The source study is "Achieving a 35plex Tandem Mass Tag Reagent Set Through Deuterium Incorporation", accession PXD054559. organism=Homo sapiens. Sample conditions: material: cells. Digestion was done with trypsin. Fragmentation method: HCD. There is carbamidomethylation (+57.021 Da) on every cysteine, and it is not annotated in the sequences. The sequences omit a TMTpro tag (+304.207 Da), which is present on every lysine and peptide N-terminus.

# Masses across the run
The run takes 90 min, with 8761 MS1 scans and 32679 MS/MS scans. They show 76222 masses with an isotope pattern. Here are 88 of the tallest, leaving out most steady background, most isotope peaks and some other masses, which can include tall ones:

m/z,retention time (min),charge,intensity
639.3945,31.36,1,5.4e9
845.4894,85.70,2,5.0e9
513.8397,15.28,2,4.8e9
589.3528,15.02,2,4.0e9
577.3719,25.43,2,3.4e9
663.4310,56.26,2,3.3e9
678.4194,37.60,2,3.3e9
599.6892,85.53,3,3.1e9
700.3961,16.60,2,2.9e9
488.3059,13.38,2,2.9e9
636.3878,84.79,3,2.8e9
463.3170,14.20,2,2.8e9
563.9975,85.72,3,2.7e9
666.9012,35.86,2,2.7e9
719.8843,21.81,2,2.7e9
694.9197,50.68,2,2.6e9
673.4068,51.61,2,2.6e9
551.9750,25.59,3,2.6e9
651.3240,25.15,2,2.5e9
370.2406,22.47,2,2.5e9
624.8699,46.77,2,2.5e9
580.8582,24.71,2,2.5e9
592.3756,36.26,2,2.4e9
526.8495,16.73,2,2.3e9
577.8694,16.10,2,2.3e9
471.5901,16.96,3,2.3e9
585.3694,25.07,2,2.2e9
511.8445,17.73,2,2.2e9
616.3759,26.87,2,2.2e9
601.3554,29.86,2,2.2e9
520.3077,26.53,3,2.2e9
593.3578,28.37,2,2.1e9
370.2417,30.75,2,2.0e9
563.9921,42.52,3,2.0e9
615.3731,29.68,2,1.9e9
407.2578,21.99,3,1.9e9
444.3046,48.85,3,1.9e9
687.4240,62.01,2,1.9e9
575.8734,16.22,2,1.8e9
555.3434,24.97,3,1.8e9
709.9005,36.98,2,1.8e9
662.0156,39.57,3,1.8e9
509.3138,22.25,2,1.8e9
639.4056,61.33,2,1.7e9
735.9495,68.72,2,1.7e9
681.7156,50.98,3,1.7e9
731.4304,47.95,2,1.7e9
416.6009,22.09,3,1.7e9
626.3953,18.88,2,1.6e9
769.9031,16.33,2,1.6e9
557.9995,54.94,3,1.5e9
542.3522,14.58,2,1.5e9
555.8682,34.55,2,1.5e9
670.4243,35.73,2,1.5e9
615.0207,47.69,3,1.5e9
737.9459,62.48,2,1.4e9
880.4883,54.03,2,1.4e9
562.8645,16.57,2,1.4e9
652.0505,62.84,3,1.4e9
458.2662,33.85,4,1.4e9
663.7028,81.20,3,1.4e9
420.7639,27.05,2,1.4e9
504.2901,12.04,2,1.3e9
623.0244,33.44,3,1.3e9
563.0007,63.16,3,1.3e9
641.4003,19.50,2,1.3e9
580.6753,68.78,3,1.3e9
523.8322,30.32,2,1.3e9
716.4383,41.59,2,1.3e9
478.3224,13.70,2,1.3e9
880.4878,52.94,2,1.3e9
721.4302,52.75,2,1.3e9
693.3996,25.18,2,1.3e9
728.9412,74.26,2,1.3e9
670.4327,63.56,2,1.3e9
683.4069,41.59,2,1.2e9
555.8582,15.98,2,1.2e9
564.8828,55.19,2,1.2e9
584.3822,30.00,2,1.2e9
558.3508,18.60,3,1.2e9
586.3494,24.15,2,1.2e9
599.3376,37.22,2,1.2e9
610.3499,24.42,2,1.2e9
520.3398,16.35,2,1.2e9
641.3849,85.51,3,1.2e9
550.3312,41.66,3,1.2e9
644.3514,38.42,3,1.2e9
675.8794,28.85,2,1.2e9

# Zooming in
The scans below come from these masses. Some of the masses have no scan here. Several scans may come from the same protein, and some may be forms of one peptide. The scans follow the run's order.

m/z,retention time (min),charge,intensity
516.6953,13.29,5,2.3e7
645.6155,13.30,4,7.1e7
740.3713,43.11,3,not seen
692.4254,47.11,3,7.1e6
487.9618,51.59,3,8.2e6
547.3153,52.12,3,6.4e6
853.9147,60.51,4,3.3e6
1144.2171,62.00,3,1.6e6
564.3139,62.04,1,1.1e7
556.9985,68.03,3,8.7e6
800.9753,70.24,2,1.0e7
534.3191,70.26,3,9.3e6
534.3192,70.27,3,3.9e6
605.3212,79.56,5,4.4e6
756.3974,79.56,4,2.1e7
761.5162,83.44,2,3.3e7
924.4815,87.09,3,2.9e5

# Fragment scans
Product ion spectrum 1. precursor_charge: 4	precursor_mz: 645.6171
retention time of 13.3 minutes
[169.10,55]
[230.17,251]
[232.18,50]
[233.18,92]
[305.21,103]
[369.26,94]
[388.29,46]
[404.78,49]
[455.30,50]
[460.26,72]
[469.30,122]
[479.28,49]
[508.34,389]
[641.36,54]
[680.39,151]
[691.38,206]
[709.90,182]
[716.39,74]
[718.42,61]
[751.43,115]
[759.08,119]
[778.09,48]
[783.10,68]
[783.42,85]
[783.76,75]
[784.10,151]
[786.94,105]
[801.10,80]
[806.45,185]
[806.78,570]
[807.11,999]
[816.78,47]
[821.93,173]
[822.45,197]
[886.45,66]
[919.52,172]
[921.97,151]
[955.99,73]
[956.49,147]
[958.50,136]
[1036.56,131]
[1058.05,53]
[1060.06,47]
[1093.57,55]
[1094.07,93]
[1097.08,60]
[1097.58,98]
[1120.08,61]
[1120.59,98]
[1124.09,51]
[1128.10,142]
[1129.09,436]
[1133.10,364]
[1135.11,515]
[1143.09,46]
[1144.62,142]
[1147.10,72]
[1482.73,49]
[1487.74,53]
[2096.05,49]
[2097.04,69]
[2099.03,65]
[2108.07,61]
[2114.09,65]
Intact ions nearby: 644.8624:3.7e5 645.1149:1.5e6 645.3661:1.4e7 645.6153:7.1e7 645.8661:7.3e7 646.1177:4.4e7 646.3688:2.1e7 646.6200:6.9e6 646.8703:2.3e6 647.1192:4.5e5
Ions assigned: 508.34 = y2 +GK; 680.39 = y4 +GD; 751.43 = y5 +A; 919.52 = y7 +PA; 460.26 = y7++; 821.93 = y17++; 886.45 = y18++ +E; 921.97 = y19++ +A; 369.26 = b1++ +K; 404.78 = b2++ +A; 469.30 = b3++ +E; 718.42 = b10++; 479.28 = b10+++; 1036.56 = b18++; 691.38 = b18+++; 709.90 = b10-NH3++; 786.94 = b12-NH3++; 641.36 = prec-NH3++++; 305.21 = tag ion
Interpretation: KAEGGGGGGRPGAPAAGDGK (90%)
Protein: Heterogeneous nuclear ribonucleoprotein U (HNRNPU, Q00839)

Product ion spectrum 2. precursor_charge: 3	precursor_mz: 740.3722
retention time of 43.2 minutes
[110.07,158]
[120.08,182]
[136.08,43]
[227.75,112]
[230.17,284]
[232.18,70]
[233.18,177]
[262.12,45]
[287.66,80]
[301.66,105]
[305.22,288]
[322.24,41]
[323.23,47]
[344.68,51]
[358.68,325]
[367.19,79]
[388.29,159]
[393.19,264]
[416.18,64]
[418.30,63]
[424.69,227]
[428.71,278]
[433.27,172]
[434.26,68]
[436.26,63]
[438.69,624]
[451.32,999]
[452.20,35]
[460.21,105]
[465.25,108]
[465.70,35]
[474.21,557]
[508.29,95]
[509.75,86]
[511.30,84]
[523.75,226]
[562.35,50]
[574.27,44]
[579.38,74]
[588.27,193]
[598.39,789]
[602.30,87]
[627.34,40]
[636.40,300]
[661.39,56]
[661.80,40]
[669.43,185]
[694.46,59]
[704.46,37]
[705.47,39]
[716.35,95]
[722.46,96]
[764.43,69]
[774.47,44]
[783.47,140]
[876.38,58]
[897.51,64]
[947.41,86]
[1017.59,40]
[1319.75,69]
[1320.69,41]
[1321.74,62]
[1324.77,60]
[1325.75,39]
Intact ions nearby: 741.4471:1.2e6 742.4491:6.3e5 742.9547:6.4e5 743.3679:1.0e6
Ions assigned: 451.32 = y1 +K; 579.38 = y2 +Q; 636.40 = y3 +G; 783.47 = y4 +F; 897.51 = y5 +N; 465.25 = b1 +C; 602.30 = b2 +H; 301.66 = b2++; 716.35 = b3 +N; 358.68 = b3++; 876.38 = b4 +C; 438.69 = b4++; 947.41 = b5 +A; 474.21 = b5++; 523.75 = b6++ +V; 588.27 = b7++ +E; 661.80 = b8++ +F; 562.35 = y2-NH3; 465.70 = b5-NH3++; 262.12 = internal FN; 110.07 = immonium H; 120.08 = immonium F; 305.22 = tag ion
Interpretation: CHNCAVEFNFGQK (99%)
Protein: Heterogeneous nuclear ribonucleoprotein U (HNRNPU, Q00839)

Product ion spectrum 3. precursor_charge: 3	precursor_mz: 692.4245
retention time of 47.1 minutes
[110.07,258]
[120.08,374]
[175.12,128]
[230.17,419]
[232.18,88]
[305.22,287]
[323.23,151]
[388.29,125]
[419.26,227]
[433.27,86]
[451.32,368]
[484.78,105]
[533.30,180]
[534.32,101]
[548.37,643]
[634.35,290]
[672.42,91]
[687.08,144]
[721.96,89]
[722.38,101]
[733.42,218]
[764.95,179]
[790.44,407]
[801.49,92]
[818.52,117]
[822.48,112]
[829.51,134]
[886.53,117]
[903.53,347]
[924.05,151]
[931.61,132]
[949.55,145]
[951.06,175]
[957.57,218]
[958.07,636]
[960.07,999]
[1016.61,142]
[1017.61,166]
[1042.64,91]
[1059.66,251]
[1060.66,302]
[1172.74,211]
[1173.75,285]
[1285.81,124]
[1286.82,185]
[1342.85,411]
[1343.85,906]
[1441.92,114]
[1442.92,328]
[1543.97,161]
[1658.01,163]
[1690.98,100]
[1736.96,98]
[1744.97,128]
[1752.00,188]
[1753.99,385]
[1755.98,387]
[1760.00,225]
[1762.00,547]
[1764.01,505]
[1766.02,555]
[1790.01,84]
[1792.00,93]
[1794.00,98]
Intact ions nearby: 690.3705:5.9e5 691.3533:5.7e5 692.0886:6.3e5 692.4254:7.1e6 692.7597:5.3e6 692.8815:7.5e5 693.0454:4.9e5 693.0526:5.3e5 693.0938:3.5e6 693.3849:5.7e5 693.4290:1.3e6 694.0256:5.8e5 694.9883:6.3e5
Ions assigned: 451.32 = y1 +K; 548.37 = y2 +P; 818.52 = y4 +NR; 931.61 = y5 +L; 1059.66 = y6 +Q; 1172.74 = y7 +I; 1342.85 = y9 +GL; 1441.92 = y10 +V; 419.26 = b1 +N; 533.30 = b2 +N; 634.35 = b3 +T; 733.42 = b4 +V; 790.44 = b5 +G; 903.53 = b6 +L; 1016.61 = b7 +I; 801.49 = y4-NH3; 1042.64 = y6-NH3; 305.22 = tag ion; 1017.61 = b7 isotope; 1060.66 = y6 isotope; 1173.75 = y7 isotope
Interpretation: NNTVGLIQLNRPK (99%)
Protein: Enoyl-CoA hydratase, mitochondrial (ECHS1, P30084)

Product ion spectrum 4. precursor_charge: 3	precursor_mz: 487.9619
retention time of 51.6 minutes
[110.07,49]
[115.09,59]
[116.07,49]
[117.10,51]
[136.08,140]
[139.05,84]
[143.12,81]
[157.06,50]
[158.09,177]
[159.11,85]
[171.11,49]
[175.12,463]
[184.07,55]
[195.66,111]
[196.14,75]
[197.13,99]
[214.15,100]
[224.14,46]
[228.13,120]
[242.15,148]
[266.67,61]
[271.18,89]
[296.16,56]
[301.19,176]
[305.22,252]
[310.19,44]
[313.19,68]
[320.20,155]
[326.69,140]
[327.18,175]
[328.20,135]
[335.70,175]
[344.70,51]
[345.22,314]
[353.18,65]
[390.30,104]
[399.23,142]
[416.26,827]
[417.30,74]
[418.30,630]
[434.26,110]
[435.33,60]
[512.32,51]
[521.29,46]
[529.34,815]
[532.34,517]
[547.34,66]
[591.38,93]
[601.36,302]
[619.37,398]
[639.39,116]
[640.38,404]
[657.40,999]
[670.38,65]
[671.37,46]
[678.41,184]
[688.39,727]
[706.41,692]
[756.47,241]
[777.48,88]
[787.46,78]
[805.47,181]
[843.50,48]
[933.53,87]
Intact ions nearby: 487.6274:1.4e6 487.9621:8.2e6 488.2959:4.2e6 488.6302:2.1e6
Ions assigned: 175.12 = y1 +R; 345.22 = y3 +GL; 416.26 = y4 +A; 529.34 = y5 +L; 657.40 = y6 +Q; 756.47 = y7 +V; 843.50 = y8 +S; 418.30 = b1 +L; 532.34 = b2 +N; 619.37 = b3 +S; 706.41 = b4 +S; 805.47 = b5 +V; 933.53 = b6 +Q; 158.09 = y1-NH3; 271.18 = y2-NH3; 328.20 = y3-NH3; 399.23 = y4-NH3; 512.32 = y5-NH3; 640.38 = y6-NH3; 601.36 = b3-H2O; 688.39 = b4-H2O; 787.46 = b5-H2O; 390.30 = a1; 591.38 = a3; 678.41 = a4; 777.48 = a5; 143.12 = internal GL-CO; 171.11 = internal GL; 214.15 = internal QL-CO; 228.13 = internal VQ; 242.15 = internal QL; 313.19 = internal QLA; 305.22 = tag ion
Interpretation: LNSSVQLAGLR (99%)
Protein: Armadillo repeat-containing X-linked protein 3 (ARMCX3, Q9UH62)

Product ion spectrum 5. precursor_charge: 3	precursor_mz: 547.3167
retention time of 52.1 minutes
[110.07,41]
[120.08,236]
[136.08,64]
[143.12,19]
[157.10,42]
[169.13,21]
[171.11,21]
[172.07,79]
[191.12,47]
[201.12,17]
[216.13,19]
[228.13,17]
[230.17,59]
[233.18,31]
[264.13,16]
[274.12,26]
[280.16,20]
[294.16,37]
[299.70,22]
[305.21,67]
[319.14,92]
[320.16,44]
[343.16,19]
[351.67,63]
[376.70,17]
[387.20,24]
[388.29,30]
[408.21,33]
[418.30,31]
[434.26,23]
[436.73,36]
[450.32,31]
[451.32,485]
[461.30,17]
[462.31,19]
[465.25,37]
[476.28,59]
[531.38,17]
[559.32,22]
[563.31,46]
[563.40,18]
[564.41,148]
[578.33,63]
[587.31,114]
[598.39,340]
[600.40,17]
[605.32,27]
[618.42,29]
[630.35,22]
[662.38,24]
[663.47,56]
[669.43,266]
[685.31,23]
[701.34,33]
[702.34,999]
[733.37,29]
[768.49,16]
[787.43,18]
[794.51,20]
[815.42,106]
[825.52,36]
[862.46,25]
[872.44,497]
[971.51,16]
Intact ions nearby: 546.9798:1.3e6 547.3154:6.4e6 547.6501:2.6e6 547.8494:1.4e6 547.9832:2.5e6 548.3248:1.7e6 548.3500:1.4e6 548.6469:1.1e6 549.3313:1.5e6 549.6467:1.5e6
Ions assigned: 451.32 = y1 +K; 598.39 = y2 +F; 299.70 = y2++; 669.43 = y3 +A; 768.49 = y4 +V; 825.52 = y5 +G; 476.28 = b2 +NG; 587.31 = b3 +Q[Ammonia-loss]; 702.34 = b4 +D; 815.42 = b5 +L; 872.44 = b6 +G; 971.51 = b7 +V; 685.31 = b4-NH3; 559.32 = a3; 787.43 = a5; 143.12 = internal LG-CO; 157.10 = internal GV; 171.11 = internal LG; 228.13 = internal GVA; 120.08 = immonium F; 305.21 = tag ion
Interpretation: NGQ[Ammonia-loss]DLGVAFK (70%)
Protein: Heterogeneous nuclear ribonucleoprotein U (HNRNPU, Q00839), if the peptide is right

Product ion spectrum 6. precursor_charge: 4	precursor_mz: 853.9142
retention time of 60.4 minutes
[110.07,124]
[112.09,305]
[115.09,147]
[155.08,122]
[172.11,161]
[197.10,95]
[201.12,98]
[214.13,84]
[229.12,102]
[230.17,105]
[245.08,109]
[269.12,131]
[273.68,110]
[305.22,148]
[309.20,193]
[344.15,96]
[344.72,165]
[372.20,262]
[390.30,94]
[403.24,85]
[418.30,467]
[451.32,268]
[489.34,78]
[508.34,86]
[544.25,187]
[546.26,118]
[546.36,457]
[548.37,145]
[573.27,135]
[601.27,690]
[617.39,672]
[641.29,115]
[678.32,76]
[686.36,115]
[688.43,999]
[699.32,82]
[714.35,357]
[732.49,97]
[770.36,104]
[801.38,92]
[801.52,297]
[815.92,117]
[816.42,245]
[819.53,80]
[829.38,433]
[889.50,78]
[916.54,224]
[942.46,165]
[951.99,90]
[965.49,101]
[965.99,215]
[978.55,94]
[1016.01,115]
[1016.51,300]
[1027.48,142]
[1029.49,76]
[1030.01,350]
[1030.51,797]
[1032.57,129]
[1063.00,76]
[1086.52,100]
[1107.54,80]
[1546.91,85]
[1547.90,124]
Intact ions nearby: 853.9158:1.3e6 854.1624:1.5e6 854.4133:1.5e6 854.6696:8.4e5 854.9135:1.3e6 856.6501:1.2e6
Ions assigned: 372.20 = y4; 544.25 = y6 +GD; 601.27 = y7 +G; 714.35 = y8 +L; 829.38 = y9 +D; 942.46 = y10 +L; 1029.49 = y11 +S; 1086.52 = y12 +G; 418.30 = b1 +L; 546.36 = b2 +Q; 617.39 = b3 +A; 688.43 = b4 +A; 801.52 = b5 +L; 916.54 = b6 +D; 815.92 = b13++; 965.49 = b16++ +PAM; 1030.01 = b17++ +E; 214.13 = y2-H2O; 390.30 = a1; 155.08 = internal PG; 201.12 = internal SL; 229.12 = internal LD; 245.08 = internal DE; 269.12 = internal PGN; 344.15 = internal LDD; 112.09 = immonium R-NH3; 305.22 = tag ion; 965.99 = b16++ isotope; 1030.51 = b17++ isotope
Interpretation: LQAALDDEEAGGRPAMEPGNGSLDLGGDS[Dehydrated]AGR (40%)
Protein: Heterogeneous nuclear ribonucleoprotein U (HNRNPU, Q00839), if the peptide is right

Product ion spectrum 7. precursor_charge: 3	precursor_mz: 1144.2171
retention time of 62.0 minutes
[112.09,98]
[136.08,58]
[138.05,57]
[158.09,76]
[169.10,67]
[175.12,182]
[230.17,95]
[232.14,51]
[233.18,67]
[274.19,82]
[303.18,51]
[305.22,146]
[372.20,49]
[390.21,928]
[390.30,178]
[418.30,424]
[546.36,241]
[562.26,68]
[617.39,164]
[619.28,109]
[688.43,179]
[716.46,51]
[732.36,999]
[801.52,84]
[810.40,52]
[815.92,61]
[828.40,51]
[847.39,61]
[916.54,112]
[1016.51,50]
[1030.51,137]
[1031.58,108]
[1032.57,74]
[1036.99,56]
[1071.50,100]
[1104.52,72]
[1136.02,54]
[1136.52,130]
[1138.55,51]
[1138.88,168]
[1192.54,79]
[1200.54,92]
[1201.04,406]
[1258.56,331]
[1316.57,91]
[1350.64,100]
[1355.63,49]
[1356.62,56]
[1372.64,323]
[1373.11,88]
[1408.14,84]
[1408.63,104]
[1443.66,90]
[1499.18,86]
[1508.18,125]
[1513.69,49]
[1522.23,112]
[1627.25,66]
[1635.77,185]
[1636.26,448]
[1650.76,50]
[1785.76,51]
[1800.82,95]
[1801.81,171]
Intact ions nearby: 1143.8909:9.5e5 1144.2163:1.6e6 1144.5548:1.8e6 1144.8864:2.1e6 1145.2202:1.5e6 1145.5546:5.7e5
Ions assigned: 175.12 = y1 +R; 232.14 = y2 +G; 303.18 = y3 +A; 390.21 = y4 +S; 562.26 = y6 +GD; 619.28 = y7 +G; 732.36 = y8 +L; 847.39 = y9 +D; 1104.52 = y12 +GSL; 1372.64 = y15 +PGN; 1800.82 = y19; 1071.50 = y23++; 1136.02 = y24++ +E; 1200.54 = y25++ +E; 418.30 = b1 +L; 546.36 = b2 +Q; 617.39 = b3 +A; 688.43 = b4 +A; 801.52 = b5 +L; 916.54 = b6 +D; 815.92 = b13++; 158.09 = y1-NH3; 372.20 = y4-H2O; 1258.56 = y14-NH3; 1355.63 = y15-NH3; 390.30 = a1; 1138.55 = prec-NH3+++; 169.10 = internal PA; 112.09 = immonium R-NH3; 305.22 = tag ion; 1136.52 = y24++ isotope; 1138.88 = prec-NH3+++ isotope; 1356.62 = y15-NH3 isotope; 1801.81 = y19 isotope
Interpretation: LQAALDDEEAGGRPAMEPGNGSLDLGGDSAGR (99%)
Protein: Heterogeneous nuclear ribonucleoprotein U (HNRNPU, Q00839)

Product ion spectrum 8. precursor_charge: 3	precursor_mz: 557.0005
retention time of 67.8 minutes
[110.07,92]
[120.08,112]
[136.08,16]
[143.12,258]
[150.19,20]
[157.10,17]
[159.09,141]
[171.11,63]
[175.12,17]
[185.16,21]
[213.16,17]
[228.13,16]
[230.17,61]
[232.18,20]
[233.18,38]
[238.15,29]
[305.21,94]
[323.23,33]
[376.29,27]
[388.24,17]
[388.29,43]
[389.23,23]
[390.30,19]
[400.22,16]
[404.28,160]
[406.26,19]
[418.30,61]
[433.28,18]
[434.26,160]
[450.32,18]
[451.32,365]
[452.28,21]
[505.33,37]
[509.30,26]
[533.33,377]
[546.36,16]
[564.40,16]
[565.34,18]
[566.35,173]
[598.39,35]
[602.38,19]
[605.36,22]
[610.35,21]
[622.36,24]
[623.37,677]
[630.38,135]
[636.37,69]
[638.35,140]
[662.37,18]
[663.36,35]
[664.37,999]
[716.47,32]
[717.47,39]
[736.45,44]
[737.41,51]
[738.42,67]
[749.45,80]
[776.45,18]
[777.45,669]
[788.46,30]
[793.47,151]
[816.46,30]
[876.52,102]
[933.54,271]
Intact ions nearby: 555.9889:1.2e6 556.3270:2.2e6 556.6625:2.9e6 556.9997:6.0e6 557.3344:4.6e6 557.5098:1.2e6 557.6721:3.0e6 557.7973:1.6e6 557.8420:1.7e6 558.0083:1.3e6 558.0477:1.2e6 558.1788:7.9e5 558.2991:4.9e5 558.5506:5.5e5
Ions assigned: 451.32 = y1 +K; 566.35 = y2 +D; 623.37 = y3 +G; 736.45 = y4 +I; 793.47 = y5 +G; 434.26 = b1 +E; 533.33 = b2 +V; 664.37 = b3 +M; 777.45 = b4 +L; 876.52 = b5 +V; 933.54 = b6 +G; 605.36 = y3-H2O; 776.45 = y5-NH3; 388.24 = y5-H2O++; 406.26 = a1; 505.33 = a2; 636.37 = a3; 749.45 = a4; 143.12 = internal GI-CO; 157.10 = internal VG; 171.11 = internal GI; 185.16 = internal LV-CO; 213.16 = internal LV; 228.13 = internal GIG; 305.21 = tag ion
Interpretation: EVMLVGIGDK (99%)
Protein: ATP synthase F(1) complex subunit gamma, mitochondrial (ATP5F1C, P36542)

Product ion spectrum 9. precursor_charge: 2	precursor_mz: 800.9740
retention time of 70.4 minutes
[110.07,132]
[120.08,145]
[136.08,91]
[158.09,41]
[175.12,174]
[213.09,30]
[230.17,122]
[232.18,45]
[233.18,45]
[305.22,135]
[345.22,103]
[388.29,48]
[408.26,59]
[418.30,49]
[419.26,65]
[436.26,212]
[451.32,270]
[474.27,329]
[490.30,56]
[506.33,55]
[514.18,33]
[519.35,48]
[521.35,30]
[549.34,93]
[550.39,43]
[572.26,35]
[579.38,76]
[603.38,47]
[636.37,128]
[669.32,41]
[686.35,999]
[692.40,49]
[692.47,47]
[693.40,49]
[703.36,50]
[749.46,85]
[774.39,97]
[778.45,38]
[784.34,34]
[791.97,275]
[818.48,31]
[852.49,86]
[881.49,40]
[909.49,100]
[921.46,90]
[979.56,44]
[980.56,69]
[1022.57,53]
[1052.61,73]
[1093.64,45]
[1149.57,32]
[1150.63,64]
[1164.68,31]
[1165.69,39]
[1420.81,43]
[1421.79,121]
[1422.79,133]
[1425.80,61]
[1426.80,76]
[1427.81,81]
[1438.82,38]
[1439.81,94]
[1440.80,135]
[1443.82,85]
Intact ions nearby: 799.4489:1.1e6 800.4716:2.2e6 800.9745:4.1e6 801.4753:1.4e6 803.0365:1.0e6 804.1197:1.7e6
Ions assigned: 451.32 = y1 +K; 579.38 = y2 +Q; 692.47 = y3 +L; 852.49 = y4 +C; 1052.61 = y6 +SL; 1165.69 = y7 +I; 436.26 = b1 +M; 549.34 = b2 +I; 636.37 = b3 +S; 749.46 = b4 +L; 909.49 = b5 +C; 1022.57 = b6 +L; 1150.63 = b7 +Q; 408.26 = a1; 521.35 = a2; 881.49 = a5; 791.97 = prec-H2O++; 305.22 = tag ion
Interpretation: MISLCLQK (99%)
Protein: Serine/threonine-protein kinase OSR1 (OXSR1, O95747)

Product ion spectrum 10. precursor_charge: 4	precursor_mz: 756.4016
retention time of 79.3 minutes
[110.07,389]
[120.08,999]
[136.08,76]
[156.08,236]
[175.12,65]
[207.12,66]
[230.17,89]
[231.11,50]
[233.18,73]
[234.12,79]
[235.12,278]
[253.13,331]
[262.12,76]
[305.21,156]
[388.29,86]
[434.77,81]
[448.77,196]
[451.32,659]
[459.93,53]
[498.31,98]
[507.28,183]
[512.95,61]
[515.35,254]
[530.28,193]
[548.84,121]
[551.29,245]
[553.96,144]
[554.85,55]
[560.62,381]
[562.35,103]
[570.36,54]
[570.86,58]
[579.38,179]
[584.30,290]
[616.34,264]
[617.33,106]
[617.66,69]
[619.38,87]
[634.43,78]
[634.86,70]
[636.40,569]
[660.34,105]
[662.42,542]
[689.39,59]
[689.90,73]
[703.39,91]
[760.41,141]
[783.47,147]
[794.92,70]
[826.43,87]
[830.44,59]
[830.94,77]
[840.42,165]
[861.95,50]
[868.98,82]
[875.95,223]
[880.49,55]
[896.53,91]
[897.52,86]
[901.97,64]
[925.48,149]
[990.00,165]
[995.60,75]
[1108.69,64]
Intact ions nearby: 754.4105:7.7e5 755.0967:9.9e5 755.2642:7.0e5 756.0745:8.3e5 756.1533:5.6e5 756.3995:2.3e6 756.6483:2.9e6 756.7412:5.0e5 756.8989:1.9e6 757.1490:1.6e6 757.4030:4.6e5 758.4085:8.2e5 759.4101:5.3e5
Against scan 2, the neutral mass is about 803.48 Da heavier. Recurring here: scan 2's y1, y2, y3, y4 and y5. Shifted by that mass, divided by the ion's charge: that scan's b2++ to 703.39 (b9++ here), b3++ to 760.41 (b10++ here), b4++ to 840.42 (b11++ here), b5++ to 875.95 (b12++ here), b6++ to 925.48 (b13++ here).
Ions assigned: 451.32 = y1 +K; 579.38 = y2 +Q; 636.40 = y3 +G; 783.47 = y4 +F; 897.52 = y5 +N; 515.35 = b2 +PL; 662.42 = b3 +F; 896.53 = b5 +PH; 448.77 = b5++; 995.60 = b6 +V; 498.31 = b6++; 1108.69 = b7 +L; 554.85 = b7++; 634.86 = b8++ +C; 703.39 = b9++ +H; 760.41 = b10++ +N; 507.28 = b10+++; 840.42 = b11++ +C; 560.62 = b11+++; 875.95 = b12++ +A; 584.30 = b12+++; 925.48 = b13++ +V; 990.00 = b14++ +E; 660.34 = b14+++; 562.35 = y2-NH3; 619.38 = y3-NH3; 880.49 = y5-NH3; 634.43 = a3; 207.12 = internal PH-CO; 234.12 = internal FN-CO; 235.12 = internal PH; 262.12 = internal FN; 110.07 = immonium H; 120.08 = immonium F; 305.21 = tag ion
Interpretation: PLFPHVLCHNCAVEFNFGQK (99%)
Protein: Heterogeneous nuclear ribonucleoprotein U (HNRNPU, Q00839)

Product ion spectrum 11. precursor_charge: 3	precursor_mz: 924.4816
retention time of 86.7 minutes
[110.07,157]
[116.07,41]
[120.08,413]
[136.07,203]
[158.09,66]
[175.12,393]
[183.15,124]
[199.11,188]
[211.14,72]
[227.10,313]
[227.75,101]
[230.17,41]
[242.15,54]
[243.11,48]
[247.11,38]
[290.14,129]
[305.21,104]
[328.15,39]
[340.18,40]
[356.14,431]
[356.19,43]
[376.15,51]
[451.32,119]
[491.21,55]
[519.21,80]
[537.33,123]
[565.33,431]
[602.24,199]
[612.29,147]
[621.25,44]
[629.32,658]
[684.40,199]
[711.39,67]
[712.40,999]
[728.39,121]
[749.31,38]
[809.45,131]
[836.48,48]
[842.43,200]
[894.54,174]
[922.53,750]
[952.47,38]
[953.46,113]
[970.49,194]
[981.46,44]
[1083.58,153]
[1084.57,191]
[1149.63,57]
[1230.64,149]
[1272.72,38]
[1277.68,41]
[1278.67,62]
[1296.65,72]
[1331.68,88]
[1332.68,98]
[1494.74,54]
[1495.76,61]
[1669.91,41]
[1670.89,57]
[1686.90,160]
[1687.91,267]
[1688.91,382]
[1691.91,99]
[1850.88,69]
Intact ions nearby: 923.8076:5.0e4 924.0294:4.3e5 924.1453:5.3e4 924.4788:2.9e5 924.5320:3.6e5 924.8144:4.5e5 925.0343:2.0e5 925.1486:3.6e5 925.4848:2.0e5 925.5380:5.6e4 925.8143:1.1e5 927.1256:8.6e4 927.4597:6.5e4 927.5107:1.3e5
Ions assigned: 175.12 = y1 +R; 290.14 = y2 +D; 629.32 = y5 +PLE; 728.39 = y6 +V; 842.43 = y7 +N; 970.49 = y8 +Q; 1083.58 = y9 +I; 1230.64 = y10 +F; 1331.68 = y11 +T; 1494.74 = y12 +Y; 565.33 = b2 +PY; 712.40 = b3 +F; 809.45 = b4 +P; 922.53 = b5 +I; 158.09 = y1-NH3; 612.29 = y5-NH3; 356.19 = y6-NH3++; 952.47 = y8-H2O; 953.46 = y8-NH3; 537.33 = a2; 684.40 = a3; 894.54 = a5; 183.15 = internal PI-CO; 199.11 = internal PE-CO; 211.14 = internal PI; 227.10 = internal PE; 242.15 = internal IQ; 243.11 = internal QN; 340.18 = internal IPE; 356.14 = internal PEE; 519.21 = internal PEEY; 120.08 = immonium F; 136.07 = immonium Y; 305.21 = tag ion; 1084.57 = y9 isotope; 1332.68 = y11 isotope; 1495.76 = y12 isotope
Interpretation: PYFPIPEEYTFIQNVPLEDR (99%)
Protein: Heterogeneous nuclear ribonucleoprotein U (HNRNPU, Q00839)

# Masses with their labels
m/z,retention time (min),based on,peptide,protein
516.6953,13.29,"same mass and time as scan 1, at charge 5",KAEGGGGGGRPGAPAAGDGK,HNRNPU
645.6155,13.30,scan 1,KAEGGGGGGRPGAPAAGDGK,HNRNPU
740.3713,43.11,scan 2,CHNCAVEFNFGQK,HNRNPU
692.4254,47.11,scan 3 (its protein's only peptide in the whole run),NNTVGLIQLNRPK,ECHS1 (rests on one peptide)
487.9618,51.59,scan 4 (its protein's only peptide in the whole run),LNSSVQLAGLR,ARMCX3 (rests on one peptide)
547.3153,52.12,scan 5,NGQ[Ammonia-loss]DLGVAFK (uncertain),"HNRNPU, if the peptide is right"
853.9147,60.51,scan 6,LQAALDDEEAGGRPAMEPGNGSLDLGGDS[Dehydrated]AGR (only a guess),"HNRNPU, if the peptide is right"
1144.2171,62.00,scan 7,LQAALDDEEAGGRPAMEPGNGSLDLGGDSAGR,HNRNPU
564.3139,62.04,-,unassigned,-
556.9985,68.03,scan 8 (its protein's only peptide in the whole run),EVMLVGIGDK,ATP5F1C (rests on one peptide)
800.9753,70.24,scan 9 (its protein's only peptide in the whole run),MISLCLQK,OXSR1 (rests on one peptide)
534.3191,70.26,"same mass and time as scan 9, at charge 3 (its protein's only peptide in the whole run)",MISLCLQK,OXSR1 (rests on one peptide)
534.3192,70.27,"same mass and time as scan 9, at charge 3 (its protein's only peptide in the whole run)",MISLCLQK,OXSR1 (rests on one peptide)
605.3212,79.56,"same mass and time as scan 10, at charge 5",PLFPHVLCHNCAVEFNFGQK,HNRNPU
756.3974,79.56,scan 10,PLFPHVLCHNCAVEFNFGQK,HNRNPU
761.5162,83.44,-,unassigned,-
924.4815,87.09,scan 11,PYFPIPEEYTFIQNVPLEDR,HNRNPU

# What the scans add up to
- Scans 1, 2, 7, 10 and 11: 5 peptides of Heterogeneous nuclear ribonucleoprotein U (HNRNPU, Q00839). These scans cover residues 38-69, 215-234, 443-462 and 465-484 of its 825 residues. Scans 5 and 6 may belong here too.